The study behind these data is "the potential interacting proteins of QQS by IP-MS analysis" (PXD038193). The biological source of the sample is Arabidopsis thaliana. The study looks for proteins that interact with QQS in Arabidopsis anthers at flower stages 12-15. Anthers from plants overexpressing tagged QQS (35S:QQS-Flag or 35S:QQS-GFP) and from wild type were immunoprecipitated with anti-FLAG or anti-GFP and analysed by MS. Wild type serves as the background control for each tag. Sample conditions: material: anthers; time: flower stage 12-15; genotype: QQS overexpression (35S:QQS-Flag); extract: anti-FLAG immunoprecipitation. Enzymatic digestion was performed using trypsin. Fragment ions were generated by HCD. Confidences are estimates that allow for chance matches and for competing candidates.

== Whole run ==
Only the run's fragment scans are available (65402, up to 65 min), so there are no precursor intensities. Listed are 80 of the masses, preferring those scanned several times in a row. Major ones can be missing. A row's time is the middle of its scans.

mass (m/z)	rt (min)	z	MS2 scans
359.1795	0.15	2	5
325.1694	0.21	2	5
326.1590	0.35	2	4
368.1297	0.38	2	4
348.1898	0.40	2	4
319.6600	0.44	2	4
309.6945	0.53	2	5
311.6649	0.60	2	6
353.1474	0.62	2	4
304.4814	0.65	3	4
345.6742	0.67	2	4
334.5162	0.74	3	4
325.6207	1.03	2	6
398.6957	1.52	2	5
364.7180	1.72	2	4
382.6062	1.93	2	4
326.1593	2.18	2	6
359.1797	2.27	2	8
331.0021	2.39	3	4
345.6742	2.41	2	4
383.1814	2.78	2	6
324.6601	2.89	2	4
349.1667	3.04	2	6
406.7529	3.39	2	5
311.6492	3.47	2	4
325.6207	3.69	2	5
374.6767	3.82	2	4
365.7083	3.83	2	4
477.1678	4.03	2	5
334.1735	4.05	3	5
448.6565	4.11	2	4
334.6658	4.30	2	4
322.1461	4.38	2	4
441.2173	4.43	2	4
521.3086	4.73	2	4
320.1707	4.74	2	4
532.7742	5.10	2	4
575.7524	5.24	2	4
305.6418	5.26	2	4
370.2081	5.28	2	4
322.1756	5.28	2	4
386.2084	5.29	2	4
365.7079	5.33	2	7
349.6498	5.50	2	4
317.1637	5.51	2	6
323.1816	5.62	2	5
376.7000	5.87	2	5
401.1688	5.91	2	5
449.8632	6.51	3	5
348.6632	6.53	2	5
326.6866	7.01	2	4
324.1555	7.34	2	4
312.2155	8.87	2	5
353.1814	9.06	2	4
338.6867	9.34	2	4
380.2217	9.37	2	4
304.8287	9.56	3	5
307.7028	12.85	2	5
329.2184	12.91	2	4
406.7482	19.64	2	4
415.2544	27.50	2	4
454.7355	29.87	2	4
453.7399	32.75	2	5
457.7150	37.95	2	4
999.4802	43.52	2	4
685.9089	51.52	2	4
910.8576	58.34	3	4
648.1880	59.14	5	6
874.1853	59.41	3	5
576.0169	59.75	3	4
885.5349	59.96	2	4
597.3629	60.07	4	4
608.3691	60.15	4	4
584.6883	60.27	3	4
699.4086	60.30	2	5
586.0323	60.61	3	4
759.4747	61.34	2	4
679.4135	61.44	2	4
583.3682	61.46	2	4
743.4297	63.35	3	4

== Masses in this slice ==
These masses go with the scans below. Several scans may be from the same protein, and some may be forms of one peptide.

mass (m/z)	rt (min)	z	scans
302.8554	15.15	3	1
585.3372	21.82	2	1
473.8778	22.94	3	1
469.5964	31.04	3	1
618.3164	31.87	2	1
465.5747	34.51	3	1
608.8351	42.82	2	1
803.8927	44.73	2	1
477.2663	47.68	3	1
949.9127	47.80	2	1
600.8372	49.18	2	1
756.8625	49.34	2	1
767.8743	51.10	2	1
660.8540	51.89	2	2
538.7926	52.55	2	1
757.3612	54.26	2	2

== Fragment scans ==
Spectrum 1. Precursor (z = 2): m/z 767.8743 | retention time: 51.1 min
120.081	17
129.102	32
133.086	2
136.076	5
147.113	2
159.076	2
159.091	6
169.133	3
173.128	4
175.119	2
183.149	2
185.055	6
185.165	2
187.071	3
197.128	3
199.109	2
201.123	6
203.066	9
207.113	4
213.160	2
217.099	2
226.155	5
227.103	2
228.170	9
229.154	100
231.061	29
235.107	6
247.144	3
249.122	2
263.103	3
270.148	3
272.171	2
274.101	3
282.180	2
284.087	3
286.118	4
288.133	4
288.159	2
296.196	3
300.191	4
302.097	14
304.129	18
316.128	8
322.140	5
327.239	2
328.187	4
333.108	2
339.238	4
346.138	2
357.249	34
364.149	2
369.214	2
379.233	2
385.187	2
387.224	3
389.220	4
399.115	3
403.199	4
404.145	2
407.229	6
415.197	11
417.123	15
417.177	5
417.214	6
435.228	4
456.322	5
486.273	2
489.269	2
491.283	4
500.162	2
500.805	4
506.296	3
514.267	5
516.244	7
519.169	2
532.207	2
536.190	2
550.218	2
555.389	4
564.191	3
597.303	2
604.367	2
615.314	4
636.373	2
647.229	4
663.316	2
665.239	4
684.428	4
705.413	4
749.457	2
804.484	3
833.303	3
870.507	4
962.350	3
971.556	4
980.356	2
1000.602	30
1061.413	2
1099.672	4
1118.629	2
Proposed peptides:
  DDADFTWEVVKPL - very high
From: S-adenosylmethionine synthase 4 (METK4, Q9LUT2)
Fragment assignments: y2 at 229.154; y3 at 357.249; y4 at 456.322; y5 at 555.389; y6 at 684.428; y7 at 870.507; y8 at 971.556; y9 at 1118.629; b2 at 231.061; b3 at 302.097; b4 at 417.123; b5 at 564.191; b6 at 665.239; b8 at 980.356; y3-18 at 339.238; b3-18 at 284.087; b4-18 at 399.115; b6-18 at 647.229; b7-18 at 833.303; b8-18 at 962.350; b9-18 at 1061.413; a2 at 203.066; a3 at 274.101; internal-DA-28 at 159.076; internal-DA at 187.071; internal-KP at 226.155; internal-VK at 228.170; internal-DF-28 at 235.107; internal-FT at 249.122; internal-DF at 263.103; internal-TW at 288.133; internal-WE at 316.128; internal-VVK at 327.239; internal-EVV at 328.187; internal-DFT-18 at 346.138; internal-DFT at 364.149; internal-WEV at 415.197; internal-TWE at 417.177; internal-WEVV at 514.267; internal-TWEV at 516.244; imm(F) at 120.081; imm(W) at 159.091

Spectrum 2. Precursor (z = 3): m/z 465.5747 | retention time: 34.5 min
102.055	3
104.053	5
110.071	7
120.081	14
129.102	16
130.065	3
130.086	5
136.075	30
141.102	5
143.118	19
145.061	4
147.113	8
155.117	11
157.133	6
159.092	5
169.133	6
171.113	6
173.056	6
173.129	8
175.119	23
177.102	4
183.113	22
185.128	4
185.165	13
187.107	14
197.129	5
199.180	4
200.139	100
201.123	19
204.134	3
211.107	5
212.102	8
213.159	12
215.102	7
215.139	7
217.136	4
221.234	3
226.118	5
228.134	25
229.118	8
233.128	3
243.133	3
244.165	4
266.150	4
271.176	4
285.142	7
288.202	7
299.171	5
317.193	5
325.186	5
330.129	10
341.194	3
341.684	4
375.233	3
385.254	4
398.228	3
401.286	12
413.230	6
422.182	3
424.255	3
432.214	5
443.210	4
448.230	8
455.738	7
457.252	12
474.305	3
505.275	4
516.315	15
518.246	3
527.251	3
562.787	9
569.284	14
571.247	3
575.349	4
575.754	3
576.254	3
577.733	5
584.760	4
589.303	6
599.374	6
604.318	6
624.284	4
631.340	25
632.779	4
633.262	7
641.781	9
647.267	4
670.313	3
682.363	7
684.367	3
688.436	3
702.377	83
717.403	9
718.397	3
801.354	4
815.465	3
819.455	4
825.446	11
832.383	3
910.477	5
Proposed peptides:
  GIPNLVMVDDHGK - high
From: Probable nucleoredoxin 1 (At1g60420, O80763)
Fragment assignments: y1 at 147.113; y2 at 204.134; y3 at 341.194; y5 at 571.247; y6 at 670.313; y7 at 801.354; b2 at 171.113; y1-18 at 129.102; y1-17 at 130.086; y2-17 at 187.107; a2 at 143.118; imm(M) at 104.053; imm(H) at 110.071

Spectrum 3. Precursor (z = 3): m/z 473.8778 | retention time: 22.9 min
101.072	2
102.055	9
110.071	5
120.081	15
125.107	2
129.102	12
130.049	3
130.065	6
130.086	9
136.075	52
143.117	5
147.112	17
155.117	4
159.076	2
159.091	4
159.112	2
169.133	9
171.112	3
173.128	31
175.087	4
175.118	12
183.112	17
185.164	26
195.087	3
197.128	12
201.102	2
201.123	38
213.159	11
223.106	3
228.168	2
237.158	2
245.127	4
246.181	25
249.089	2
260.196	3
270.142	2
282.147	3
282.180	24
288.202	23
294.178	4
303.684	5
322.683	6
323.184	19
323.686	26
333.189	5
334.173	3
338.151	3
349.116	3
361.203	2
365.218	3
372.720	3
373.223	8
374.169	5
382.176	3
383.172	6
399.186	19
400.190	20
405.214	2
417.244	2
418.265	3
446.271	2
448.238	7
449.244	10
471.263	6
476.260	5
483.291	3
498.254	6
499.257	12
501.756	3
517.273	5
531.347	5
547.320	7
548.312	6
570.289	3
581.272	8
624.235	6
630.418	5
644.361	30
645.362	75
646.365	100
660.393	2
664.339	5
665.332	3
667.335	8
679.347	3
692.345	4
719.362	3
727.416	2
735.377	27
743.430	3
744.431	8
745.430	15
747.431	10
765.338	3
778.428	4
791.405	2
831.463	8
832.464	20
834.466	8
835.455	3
Proposed peptides:
  GHGENEEPFEFK - high
From: Peptidyl-prolyl cis-trans isomerase FKBP62 (FKBP62, Q38931)
Fragment assignments: y1 at 147.112; y2 at 294.178; y4 at 570.289; y5 at 667.335; y5(2+) at 334.173; b2 at 195.087; b6 at 624.235; y1-18 at 129.102; y1-17 at 130.086; y3-18 at 405.214; imm(E) at 102.055; imm(H) at 110.071; imm(F) at 120.081

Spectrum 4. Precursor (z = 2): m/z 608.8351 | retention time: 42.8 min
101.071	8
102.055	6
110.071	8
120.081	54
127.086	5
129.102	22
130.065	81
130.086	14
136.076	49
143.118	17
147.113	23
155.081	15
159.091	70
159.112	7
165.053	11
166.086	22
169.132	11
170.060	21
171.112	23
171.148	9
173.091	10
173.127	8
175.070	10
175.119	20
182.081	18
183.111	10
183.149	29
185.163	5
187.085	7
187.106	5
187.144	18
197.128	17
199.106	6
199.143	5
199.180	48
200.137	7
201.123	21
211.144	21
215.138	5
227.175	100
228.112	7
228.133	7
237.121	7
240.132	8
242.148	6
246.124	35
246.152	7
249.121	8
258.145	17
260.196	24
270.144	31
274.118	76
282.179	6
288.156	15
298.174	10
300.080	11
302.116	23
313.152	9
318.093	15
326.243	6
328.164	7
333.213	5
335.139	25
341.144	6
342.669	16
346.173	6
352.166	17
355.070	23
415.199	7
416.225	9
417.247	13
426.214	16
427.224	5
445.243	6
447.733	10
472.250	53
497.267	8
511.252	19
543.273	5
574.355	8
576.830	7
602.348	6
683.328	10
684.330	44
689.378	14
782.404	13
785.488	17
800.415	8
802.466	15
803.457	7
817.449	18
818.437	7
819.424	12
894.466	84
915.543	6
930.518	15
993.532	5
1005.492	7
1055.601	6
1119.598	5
Proposed peptides:
  PGM(+15.99)ISINLDLK - high
From: S-adenosylmethionine synthase 4 (METK4, Q9LUT2)
Fragment assignments: y1 at 147.113; y2 at 260.196; y5 at 602.348; y7 at 802.466; y8 at 915.543; y10 at 1119.598; b2 at 155.081; b3 at 302.116; b4 at 415.199; y1-18 at 129.102; y1-17 at 130.086; y10-64 at 1055.601; a2 at 127.086; a3 at 274.118; p-64(2+) at 576.830

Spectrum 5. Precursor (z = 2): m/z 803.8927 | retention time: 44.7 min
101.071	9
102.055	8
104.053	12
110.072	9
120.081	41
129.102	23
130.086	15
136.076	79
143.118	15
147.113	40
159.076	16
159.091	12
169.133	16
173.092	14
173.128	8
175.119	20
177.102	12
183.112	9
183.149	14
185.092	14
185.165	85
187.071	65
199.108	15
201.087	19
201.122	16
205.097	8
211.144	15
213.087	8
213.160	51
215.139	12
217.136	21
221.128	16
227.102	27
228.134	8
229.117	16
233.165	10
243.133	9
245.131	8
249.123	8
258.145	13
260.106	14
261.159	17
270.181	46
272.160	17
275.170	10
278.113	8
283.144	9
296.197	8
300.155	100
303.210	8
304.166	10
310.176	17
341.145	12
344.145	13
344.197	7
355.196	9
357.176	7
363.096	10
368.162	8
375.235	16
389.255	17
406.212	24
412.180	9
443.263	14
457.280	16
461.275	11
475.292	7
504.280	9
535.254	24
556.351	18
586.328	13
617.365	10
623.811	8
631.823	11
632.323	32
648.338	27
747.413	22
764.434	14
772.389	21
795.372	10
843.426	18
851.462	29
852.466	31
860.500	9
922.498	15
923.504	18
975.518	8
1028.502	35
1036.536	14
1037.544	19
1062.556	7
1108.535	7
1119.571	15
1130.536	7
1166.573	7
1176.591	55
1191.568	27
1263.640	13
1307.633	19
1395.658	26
Proposed peptides:
  GELMGGSDIVLEMQK - very high
From: Monothiol glutaredoxin-S17 (GRXS17, Q9ZPH2)
Fragment assignments: y1 at 147.113; y2 at 275.170; y3 at 406.212; y4 at 535.254; y5 at 648.338; y6 at 747.413; y8 at 975.518; y9 at 1062.556; y10 at 1119.571; y11 at 1176.591; y12 at 1307.633; b2 at 187.071; b3 at 300.155; y1-18 at 129.102; y1-17 at 130.086; y2-17 at 258.145; a2 at 159.076; a3 at 272.160; imm(Q) at 101.071; imm(E) at 102.055; imm(M) at 104.053

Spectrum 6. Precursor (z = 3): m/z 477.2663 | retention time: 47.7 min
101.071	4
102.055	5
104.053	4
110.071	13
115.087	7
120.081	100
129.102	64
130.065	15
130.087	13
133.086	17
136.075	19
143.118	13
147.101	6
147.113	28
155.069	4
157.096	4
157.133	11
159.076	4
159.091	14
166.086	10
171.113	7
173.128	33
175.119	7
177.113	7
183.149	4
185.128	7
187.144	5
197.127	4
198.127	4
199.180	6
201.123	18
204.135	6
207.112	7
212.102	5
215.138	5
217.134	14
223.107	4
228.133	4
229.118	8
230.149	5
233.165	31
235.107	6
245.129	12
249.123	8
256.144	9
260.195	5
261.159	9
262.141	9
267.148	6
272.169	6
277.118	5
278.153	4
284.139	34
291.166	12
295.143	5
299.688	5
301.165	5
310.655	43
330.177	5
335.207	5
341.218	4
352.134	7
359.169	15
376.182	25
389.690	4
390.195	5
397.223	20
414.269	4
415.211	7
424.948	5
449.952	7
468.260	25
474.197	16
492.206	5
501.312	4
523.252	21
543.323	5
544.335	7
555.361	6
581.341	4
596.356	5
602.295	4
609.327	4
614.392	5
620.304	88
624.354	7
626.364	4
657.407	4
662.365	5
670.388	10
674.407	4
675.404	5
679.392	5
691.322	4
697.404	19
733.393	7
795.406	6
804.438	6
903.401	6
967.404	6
Proposed peptides:
  TKPWLALPFNDK - very high
From: Probable nucleoredoxin 1 (At1g60420, O80763)
Fragment assignments: y1 at 147.113; y2 at 262.141; y3 at 376.182; y4 at 523.252; y5 at 620.304; y5(2+) at 310.655; y6 at 733.393; b2 at 230.149; b5 at 626.364; b6 at 697.404; y1-18 at 129.102; y1-17 at 130.087; y5-18 at 602.295; b6-18 at 679.392; internal-PFN at 359.169; internal-PWL at 397.223; internal-PWLA at 468.260; internal-PFND at 474.197; internal-PWLAL at 581.341; imm(F) at 120.081; imm(W) at 159.091

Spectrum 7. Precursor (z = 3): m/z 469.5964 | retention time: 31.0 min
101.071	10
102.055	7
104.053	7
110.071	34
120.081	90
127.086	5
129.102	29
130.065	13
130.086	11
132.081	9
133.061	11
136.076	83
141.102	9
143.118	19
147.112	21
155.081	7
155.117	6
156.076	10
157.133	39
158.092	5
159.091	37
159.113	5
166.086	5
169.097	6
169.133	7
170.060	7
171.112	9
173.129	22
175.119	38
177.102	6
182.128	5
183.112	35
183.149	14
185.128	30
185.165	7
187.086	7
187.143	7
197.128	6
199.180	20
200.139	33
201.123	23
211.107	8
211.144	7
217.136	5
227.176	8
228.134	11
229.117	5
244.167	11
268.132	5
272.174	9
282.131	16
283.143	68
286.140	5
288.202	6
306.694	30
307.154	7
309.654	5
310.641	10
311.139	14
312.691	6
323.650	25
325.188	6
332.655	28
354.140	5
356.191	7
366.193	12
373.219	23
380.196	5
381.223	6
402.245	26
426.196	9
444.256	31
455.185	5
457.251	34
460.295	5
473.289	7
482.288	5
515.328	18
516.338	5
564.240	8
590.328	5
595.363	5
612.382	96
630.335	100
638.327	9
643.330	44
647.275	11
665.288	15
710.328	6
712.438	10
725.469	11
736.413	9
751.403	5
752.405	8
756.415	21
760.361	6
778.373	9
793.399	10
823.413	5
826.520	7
Proposed peptides:
  QVTDHTLPLNLR - very high
From: ARM repeat superfamily protein (At5g06120, F4K2C1)
Fragment assignments: y1 at 175.119; y2 at 288.202; y3 at 402.245; y4 at 515.328; y5 at 612.382; y5(2+) at 306.694; y6 at 725.469; y7 at 826.520; y8(2+) at 482.288; y10(2+) at 590.328; b2 at 228.134; y1-17 at 158.092; y5-17 at 595.363; y8-18(2+) at 473.289; b2-17 at 211.107; b4-18 at 426.196; b5-17 at 564.240; b5-18(2+) at 282.131; b6-17 at 665.288; b6-18(2+) at 332.655; b7-17 at 778.373; a1 at 101.071; a2 at 200.139; internal-PLN at 325.188; internal-TDH at 354.140; internal-TDHT at 455.185; imm(H) at 110.071

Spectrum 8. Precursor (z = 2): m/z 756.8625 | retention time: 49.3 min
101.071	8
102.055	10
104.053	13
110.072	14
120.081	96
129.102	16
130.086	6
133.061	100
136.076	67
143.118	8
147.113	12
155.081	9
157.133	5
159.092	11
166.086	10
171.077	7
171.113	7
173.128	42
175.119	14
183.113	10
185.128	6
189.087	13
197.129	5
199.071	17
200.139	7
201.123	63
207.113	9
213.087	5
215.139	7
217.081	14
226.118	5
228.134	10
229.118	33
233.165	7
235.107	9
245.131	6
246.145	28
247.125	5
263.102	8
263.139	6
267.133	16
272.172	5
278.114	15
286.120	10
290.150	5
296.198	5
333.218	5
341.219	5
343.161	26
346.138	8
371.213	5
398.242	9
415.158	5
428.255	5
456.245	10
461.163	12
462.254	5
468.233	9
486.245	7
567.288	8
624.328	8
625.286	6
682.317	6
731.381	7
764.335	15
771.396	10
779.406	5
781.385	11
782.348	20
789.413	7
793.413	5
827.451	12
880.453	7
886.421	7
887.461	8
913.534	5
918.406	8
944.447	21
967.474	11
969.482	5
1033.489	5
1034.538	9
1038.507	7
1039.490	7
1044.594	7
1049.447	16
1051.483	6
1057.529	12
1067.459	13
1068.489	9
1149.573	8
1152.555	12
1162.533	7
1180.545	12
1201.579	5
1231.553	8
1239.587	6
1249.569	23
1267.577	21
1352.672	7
Proposed peptides:
  ESFDFRPGMISIN - very high
From: S-adenosylmethionine synthase 4 (METK4, Q9LUT2)
Fragment assignments: y1 at 133.061; y2 at 246.145; y7 at 731.381; y9 at 1034.538; y10 at 1149.573; b2 at 217.081; b6 at 782.348; b9 at 1067.459; b10 at 1180.545; b11 at 1267.577; y2-18 at 228.134; y2-17 at 229.118; y4-18 at 428.255; b2-18 at 199.071; b3-18 at 346.138; b4-18 at 461.163; b6-18 at 764.335; b8-18 at 918.406; b9-18 at 1049.447; b10-18 at 1162.533; b11-18 at 1249.569; b11-18(2+) at 625.286; b12-17(2+) at 682.317; a1 at 102.055; a2 at 189.087; a10 at 1152.555; a11 at 1239.587; internal-PG at 155.081; internal-IS-28 at 173.128; internal-IS-18 at 183.113; internal-IS at 201.123; internal-SF-28 at 207.113; internal-SF at 235.107; internal-MI at 245.131; internal-FD at 263.102; internal-PGM at 286.120; imm(M) at 104.053; imm(F) at 120.081

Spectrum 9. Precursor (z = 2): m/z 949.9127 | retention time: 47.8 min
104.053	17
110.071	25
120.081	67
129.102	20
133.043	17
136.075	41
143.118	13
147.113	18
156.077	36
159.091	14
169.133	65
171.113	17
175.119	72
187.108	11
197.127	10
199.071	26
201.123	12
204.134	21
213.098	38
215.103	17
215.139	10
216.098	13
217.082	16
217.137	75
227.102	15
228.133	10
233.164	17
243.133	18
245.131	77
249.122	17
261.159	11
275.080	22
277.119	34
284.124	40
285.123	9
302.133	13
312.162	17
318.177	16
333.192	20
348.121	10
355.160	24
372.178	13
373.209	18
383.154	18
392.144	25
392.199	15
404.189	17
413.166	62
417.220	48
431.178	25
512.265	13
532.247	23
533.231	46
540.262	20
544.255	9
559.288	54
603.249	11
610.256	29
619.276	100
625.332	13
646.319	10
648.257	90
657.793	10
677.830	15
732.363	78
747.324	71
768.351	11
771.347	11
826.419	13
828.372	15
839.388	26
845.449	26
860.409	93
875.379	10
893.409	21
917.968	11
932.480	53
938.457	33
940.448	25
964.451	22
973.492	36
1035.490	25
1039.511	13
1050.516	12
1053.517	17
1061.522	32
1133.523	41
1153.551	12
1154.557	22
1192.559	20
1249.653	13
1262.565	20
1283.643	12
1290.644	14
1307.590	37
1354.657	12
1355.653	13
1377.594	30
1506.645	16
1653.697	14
Proposed peptides:
  LMFEDEC(+57.02)ILVDENDR at M+1 - high
From: Isopentenyl-diphosphate Delta-isomerase I, chloroplastic (IPP1, Q38929)
Fragment assignments: y1 at 175.119; y3 at 404.189; y4 at 533.231; y5 at 648.257; y6 at 747.324; y7 at 860.409; y8 at 973.492; y9 at 1133.523; y10 at 1262.565; y11 at 1377.594; y12 at 1506.645; y13 at 1653.697; b2 at 245.131; b3 at 392.199; a2 at 217.137; internal-FED at 392.144; imm(M) at 104.053; imm(F) at 120.081; imm(C(cam)) at 133.043

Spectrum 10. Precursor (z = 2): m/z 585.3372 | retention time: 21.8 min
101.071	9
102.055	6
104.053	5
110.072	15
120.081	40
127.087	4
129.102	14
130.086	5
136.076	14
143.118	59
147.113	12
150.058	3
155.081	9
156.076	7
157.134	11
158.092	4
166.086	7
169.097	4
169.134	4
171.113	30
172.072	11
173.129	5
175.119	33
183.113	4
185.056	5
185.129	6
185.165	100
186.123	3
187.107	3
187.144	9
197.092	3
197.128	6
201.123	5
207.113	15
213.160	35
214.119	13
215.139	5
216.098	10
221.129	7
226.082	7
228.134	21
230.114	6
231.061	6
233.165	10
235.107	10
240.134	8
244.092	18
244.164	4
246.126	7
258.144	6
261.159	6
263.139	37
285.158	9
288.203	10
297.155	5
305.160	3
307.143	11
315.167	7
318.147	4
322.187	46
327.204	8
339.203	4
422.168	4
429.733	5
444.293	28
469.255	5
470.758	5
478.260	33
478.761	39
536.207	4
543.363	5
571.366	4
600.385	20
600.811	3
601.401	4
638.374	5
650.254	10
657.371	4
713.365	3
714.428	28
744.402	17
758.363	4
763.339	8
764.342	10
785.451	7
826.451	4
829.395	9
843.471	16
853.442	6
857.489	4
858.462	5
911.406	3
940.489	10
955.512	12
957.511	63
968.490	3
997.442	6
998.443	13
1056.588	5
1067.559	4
Proposed peptides:
  LVNENGVGVIR - very high
From: Probable nucleoredoxin 1 (At1g60420, O80763)
Fragment assignments: y1 at 175.119; y2 at 288.203; y4 at 444.293; y5 at 543.363; y6 at 600.385; y7 at 714.428; y8 at 843.471; y9 at 957.511; y10 at 1056.588; b2 at 213.160; b3 at 327.204; y1-17 at 158.092; y8-17 at 826.451; y9-17 at 940.489; a2 at 185.165; internal-GVG at 214.119; imm(E) at 102.055

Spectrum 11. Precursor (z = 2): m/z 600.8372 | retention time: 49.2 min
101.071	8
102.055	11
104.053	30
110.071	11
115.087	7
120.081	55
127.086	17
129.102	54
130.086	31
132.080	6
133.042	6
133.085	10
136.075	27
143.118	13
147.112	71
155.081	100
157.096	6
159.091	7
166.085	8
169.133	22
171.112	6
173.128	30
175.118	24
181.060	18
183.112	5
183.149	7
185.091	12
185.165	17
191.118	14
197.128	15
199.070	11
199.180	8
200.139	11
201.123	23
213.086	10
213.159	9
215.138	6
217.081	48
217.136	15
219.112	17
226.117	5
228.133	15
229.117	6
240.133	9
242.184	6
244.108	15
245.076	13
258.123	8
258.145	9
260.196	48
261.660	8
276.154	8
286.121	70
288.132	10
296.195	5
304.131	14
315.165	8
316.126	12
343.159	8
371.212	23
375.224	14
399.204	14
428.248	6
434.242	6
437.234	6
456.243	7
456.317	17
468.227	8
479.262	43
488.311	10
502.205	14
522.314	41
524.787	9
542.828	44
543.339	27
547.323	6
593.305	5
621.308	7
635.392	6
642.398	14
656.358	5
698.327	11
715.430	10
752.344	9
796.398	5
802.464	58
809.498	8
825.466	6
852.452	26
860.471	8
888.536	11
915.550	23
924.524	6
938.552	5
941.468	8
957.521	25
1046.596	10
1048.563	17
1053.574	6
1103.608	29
Relative to scan 4, the neutral mass is about 16.00 Da lighter. Shared peaks include that scan's b2, y1, y2, y7 and y8. Shifted by that mass: scan 4's b3 to 286.121, b4 to 399.204, y10 to 1103.608.
Proposed peptides:
  PGMISINLDLK - very high
From: S-adenosylmethionine synthase 4 (METK4, Q9LUT2)
Fragment assignments: y1 at 147.112; y2 at 260.196; y3 at 375.224; y4 at 488.311; y6 at 715.430; y7 at 802.464; y8 at 915.550; y9 at 1046.596; y10 at 1103.608; b2 at 155.081; b3 at 286.121; b4 at 399.204; b9 at 941.468; y1-18 at 129.102; y1-17 at 130.086; y2-18 at 242.184; b5-18 at 468.227; a2 at 127.086; a3 at 258.123; a4 at 371.212; internal-SIN at 315.165; internal-NLD at 343.159; internal-ISIN at 428.248; internal-INLD at 456.243; imm(M) at 104.053

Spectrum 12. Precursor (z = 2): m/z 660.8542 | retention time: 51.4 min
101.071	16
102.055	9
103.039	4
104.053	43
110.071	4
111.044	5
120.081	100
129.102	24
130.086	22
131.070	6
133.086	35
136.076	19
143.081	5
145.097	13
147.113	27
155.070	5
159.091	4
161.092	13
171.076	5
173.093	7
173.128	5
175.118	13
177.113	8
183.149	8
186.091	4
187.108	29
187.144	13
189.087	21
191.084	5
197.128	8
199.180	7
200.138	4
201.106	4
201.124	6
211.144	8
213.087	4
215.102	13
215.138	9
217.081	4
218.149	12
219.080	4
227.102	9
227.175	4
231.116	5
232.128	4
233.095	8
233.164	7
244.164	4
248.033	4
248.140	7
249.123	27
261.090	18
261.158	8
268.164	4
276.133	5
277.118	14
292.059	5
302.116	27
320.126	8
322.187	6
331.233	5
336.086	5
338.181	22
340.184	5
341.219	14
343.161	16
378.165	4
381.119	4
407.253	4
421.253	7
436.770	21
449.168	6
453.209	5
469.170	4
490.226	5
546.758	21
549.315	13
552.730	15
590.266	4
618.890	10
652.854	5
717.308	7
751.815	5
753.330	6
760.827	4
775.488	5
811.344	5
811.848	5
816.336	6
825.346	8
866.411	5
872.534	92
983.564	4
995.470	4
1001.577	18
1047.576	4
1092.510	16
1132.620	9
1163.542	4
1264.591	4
Proposed peptides:
  TSMEPLLQVFR - very high
From: ARM repeat superfamily protein (At5g06120, F4K2C1)
Fragment assignments: y1 at 175.118; y2 at 322.187; y3 at 421.253; y4 at 549.315; y6 at 775.488; y7 at 872.534; y7(2+) at 436.770; y8 at 1001.577; y9 at 1132.620; b2 at 189.087; b3 at 320.126; b4 at 449.168; y8-18 at 983.564; b2-18 at 171.076; b3-18 at 302.116; a2 at 161.092; internal-EPL at 340.184; internal-LQV at 341.219; imm(Q) at 101.071; imm(E) at 102.055; imm(M) at 104.053; imm(F) at 120.081

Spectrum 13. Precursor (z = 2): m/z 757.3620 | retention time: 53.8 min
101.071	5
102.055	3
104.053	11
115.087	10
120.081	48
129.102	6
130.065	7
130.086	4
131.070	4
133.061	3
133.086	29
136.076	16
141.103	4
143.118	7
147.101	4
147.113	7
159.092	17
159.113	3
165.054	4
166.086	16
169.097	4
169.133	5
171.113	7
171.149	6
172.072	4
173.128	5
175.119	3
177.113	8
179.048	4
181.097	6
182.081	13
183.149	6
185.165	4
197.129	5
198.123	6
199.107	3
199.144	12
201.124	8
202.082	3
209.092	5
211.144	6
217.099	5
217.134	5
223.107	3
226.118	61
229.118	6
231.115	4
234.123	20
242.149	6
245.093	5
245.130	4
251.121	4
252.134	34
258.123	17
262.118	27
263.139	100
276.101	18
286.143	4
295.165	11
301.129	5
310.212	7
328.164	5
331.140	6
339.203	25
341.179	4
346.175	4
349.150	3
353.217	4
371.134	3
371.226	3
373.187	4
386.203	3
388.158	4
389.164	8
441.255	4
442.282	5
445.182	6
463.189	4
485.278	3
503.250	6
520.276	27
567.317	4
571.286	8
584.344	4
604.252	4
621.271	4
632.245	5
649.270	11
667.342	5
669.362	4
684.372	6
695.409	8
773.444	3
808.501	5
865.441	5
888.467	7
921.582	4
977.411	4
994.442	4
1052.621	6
Proposed peptides:
  NFSNWPTFPQLY - very high
From: Monothiol glutaredoxin-S17 (GRXS17, Q9ZPH2)
Fragment assignments: y1 at 182.081; y2 at 295.165; y4 at 520.276; y5 at 667.342; y7 at 865.441; b2 at 262.118; b3 at 349.150; b4 at 463.189; b5 at 649.270; b8 at 994.442; y4-17 at 503.250; b2-17 at 245.093; b3-18 at 331.140; b4-18 at 445.182; b5-17 at 632.245; b8-17 at 977.411; a2 at 234.123; internal-PTF-18 at 328.164; internal-PQL at 339.203; internal-PTF at 346.175; internal-FPQ at 373.187; internal-SNW at 388.158; internal-PTFPQ at 571.286; internal-PTFPQL at 684.372; imm(Q) at 101.071; imm(F) at 120.081; imm(Y) at 136.076; imm(W) at 159.092

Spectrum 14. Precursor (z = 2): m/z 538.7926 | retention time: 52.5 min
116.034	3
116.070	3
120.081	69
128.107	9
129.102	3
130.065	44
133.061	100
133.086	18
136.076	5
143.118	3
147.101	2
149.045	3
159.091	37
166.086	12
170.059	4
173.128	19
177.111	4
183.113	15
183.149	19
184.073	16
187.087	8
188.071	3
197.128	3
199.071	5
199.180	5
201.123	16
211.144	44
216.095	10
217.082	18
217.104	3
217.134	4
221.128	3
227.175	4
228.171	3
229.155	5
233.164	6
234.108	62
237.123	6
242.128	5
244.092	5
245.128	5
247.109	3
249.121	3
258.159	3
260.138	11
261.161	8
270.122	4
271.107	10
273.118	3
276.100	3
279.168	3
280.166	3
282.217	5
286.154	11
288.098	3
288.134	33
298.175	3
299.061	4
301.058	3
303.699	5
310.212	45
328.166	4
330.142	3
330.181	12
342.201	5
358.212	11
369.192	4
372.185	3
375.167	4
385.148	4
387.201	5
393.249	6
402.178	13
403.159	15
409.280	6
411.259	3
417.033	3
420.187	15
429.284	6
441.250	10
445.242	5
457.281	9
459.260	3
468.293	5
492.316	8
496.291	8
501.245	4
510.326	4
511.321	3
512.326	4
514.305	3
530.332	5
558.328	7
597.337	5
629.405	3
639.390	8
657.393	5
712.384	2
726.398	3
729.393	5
Proposed peptides:
  VTFPLVWTN - very high
From: Isopentenyl-diphosphate Delta-isomerase I, chloroplastic (IPP1, Q38929) (or a close relative)
Fragment assignments: y1 at 133.061; y2 at 234.108; y3 at 420.187; y6 at 729.393; b2 at 201.123; b4 at 445.242; b5 at 558.328; b6 at 657.393; y1-17 at 116.034; y2-18 at 216.095; y2-17 at 217.082; y3-18 at 402.178; y3-17 at 403.159; y4-18 at 501.245; b2-18 at 183.113; b3-18 at 330.181; b6-18 at 639.390; a2 at 173.128; a5 at 530.332; a6 at 629.405; internal-PL-28 at 183.149; internal-PL at 211.144; internal-FP-28 at 217.134; internal-TF-28 at 221.128; internal-FP at 245.128; internal-TF at 249.121; internal-VW-28 at 258.159; internal-WT-28 at 260.138; internal-WT-18 at 270.122; internal-VW at 286.154; internal-WT at 288.134; internal-PLV at 310.212; internal-FPL at 358.212; internal-VWT-18 at 369.192; internal-VWT at 387.201; internal-FPLV at 457.281; internal-TFPL at 459.260; internal-PLVW at 496.291; internal-PLVWT at 597.337; imm(F) at 120.081; imm(W) at 159.091

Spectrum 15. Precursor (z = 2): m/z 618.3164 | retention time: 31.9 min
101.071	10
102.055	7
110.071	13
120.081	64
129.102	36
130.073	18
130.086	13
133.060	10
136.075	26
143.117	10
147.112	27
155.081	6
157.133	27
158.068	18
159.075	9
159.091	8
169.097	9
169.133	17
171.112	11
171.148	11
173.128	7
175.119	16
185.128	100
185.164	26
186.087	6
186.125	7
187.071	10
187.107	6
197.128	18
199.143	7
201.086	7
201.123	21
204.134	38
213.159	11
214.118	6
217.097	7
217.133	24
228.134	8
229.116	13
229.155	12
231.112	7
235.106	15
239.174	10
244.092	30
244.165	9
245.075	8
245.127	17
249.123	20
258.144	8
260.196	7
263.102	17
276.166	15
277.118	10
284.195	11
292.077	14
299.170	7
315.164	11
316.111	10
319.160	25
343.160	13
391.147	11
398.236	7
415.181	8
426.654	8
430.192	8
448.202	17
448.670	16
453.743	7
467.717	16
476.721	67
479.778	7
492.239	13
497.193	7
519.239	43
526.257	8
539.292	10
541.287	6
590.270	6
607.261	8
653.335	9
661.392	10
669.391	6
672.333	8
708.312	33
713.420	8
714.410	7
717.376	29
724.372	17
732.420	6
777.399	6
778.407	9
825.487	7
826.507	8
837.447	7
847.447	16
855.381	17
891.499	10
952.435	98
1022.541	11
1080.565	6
Proposed peptides:
  LAVPFTDSETR - very high
From: Probable nucleoredoxin 1 (At1g60420, O80763)
Fragment assignments: y1 at 175.119; y2 at 276.166; y4 at 492.239; y5 at 607.261; y6 at 708.312; y7 at 855.381; y8 at 952.435; y8(2+) at 476.721; y9(2+) at 526.257; b2 at 185.128; b3 at 284.195; y8-18(2+) at 467.717; a2 at 157.133; imm(E) at 102.055; imm(F) at 120.081

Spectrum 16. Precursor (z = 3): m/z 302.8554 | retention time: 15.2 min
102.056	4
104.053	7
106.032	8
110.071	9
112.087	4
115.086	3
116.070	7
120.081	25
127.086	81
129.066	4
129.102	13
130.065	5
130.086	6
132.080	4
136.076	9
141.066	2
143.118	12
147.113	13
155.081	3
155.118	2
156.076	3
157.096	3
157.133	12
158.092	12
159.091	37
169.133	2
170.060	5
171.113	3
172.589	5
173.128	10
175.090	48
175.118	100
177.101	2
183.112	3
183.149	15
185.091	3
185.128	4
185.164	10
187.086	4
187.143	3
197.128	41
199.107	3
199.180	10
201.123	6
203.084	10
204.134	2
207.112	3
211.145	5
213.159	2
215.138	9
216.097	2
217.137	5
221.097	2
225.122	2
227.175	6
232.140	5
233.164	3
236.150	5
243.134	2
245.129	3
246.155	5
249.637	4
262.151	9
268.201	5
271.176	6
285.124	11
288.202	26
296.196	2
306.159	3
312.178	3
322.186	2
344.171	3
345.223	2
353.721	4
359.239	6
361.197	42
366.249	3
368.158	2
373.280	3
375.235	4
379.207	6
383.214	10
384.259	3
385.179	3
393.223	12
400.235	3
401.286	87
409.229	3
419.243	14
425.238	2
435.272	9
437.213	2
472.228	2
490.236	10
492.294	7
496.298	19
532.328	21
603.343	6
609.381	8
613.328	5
Proposed peptides:
  LSPIIAHR - moderate
From: Transducin/WD40 repeat-like superfamily protein (At3g53390, F4JAE0), if the peptide is right
Fragment assignments: y1 at 175.118; y2 at 312.178; y3 at 383.214; y4 at 496.298; y5 at 609.381; y6(2+) at 353.721; y6(3+) at 236.150; b2 at 201.123; y1-17 at 158.092; b2-18 at 183.112; a2 at 173.128; imm(H) at 110.071; imm(R-17) at 112.087

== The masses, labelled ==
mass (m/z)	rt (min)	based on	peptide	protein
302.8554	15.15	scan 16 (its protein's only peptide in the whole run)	LSPIIAHR (uncertain)	Transducin/WD40 repeat-like superfamily protein (F4JAE0), if the peptide is right (rests on one peptide)
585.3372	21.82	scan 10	LVNENGVGVIR	At1g60420
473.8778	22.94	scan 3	GHGENEEPFEFK	FKBP62
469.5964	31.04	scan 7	QVTDHTLPLNLR	ARM repeat superfamily protein (F4K2C1)
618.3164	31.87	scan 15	LAVPFTDSETR	At1g60420
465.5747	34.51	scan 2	GIPNLVMVDDHGK	At1g60420
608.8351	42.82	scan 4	PGM(+15.99)ISINLDLK	METK4
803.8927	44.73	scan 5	GELMGGSDIVLEMQK	GRXS17
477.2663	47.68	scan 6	TKPWLALPFNDK	At1g60420
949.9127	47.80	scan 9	LMFEDEC(+57.02)ILVDENDR at M+1	IPP1
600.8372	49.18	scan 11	PGMISINLDLK	METK4
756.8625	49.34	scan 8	ESFDFRPGMISIN	METK4
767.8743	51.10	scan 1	DDADFTWEVVKPL	METK4
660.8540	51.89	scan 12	TSMEPLLQVFR	ARM repeat superfamily protein (F4K2C1)
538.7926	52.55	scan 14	VTFPLVWTN	IPP1 (or a close relative)
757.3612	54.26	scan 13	NFSNWPTFPQLY	GRXS17

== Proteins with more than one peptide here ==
- Scans 1, 4, 8 and 11: 3 peptides of S-adenosylmethionine synthase 4 (METK4, Q9LUT2). These scans cover residues 339-355 and 374-386 of its 393 residues.
- Scans 2, 6, 10 and 15: 4 peptides of Probable nucleoredoxin 1 (At1g60420, O80763). These scans cover residues 102-112, 123-146 and 259-270 of its 578 residues.
- Scans 5 and 13: 2 peptides of Monothiol glutaredoxin-S17 (GRXS17, Q9ZPH2). These scans cover residues 357-371 and 450-461 of its 488 residues.
- Scans 7 and 12: 2 peptides of ARM repeat superfamily protein (At5g06120, F4K2C1). These scans cover residues 74-85 and 683-693 of its 1066 residues.
- Scans 9 and 14: 2 peptides of Isopentenyl-diphosphate Delta-isomerase I, chloroplastic (IPP1, Q38929). These scans cover residues 74-88 and 135-143 of its 291 residues. 1 of the peptides could also come from a close relative.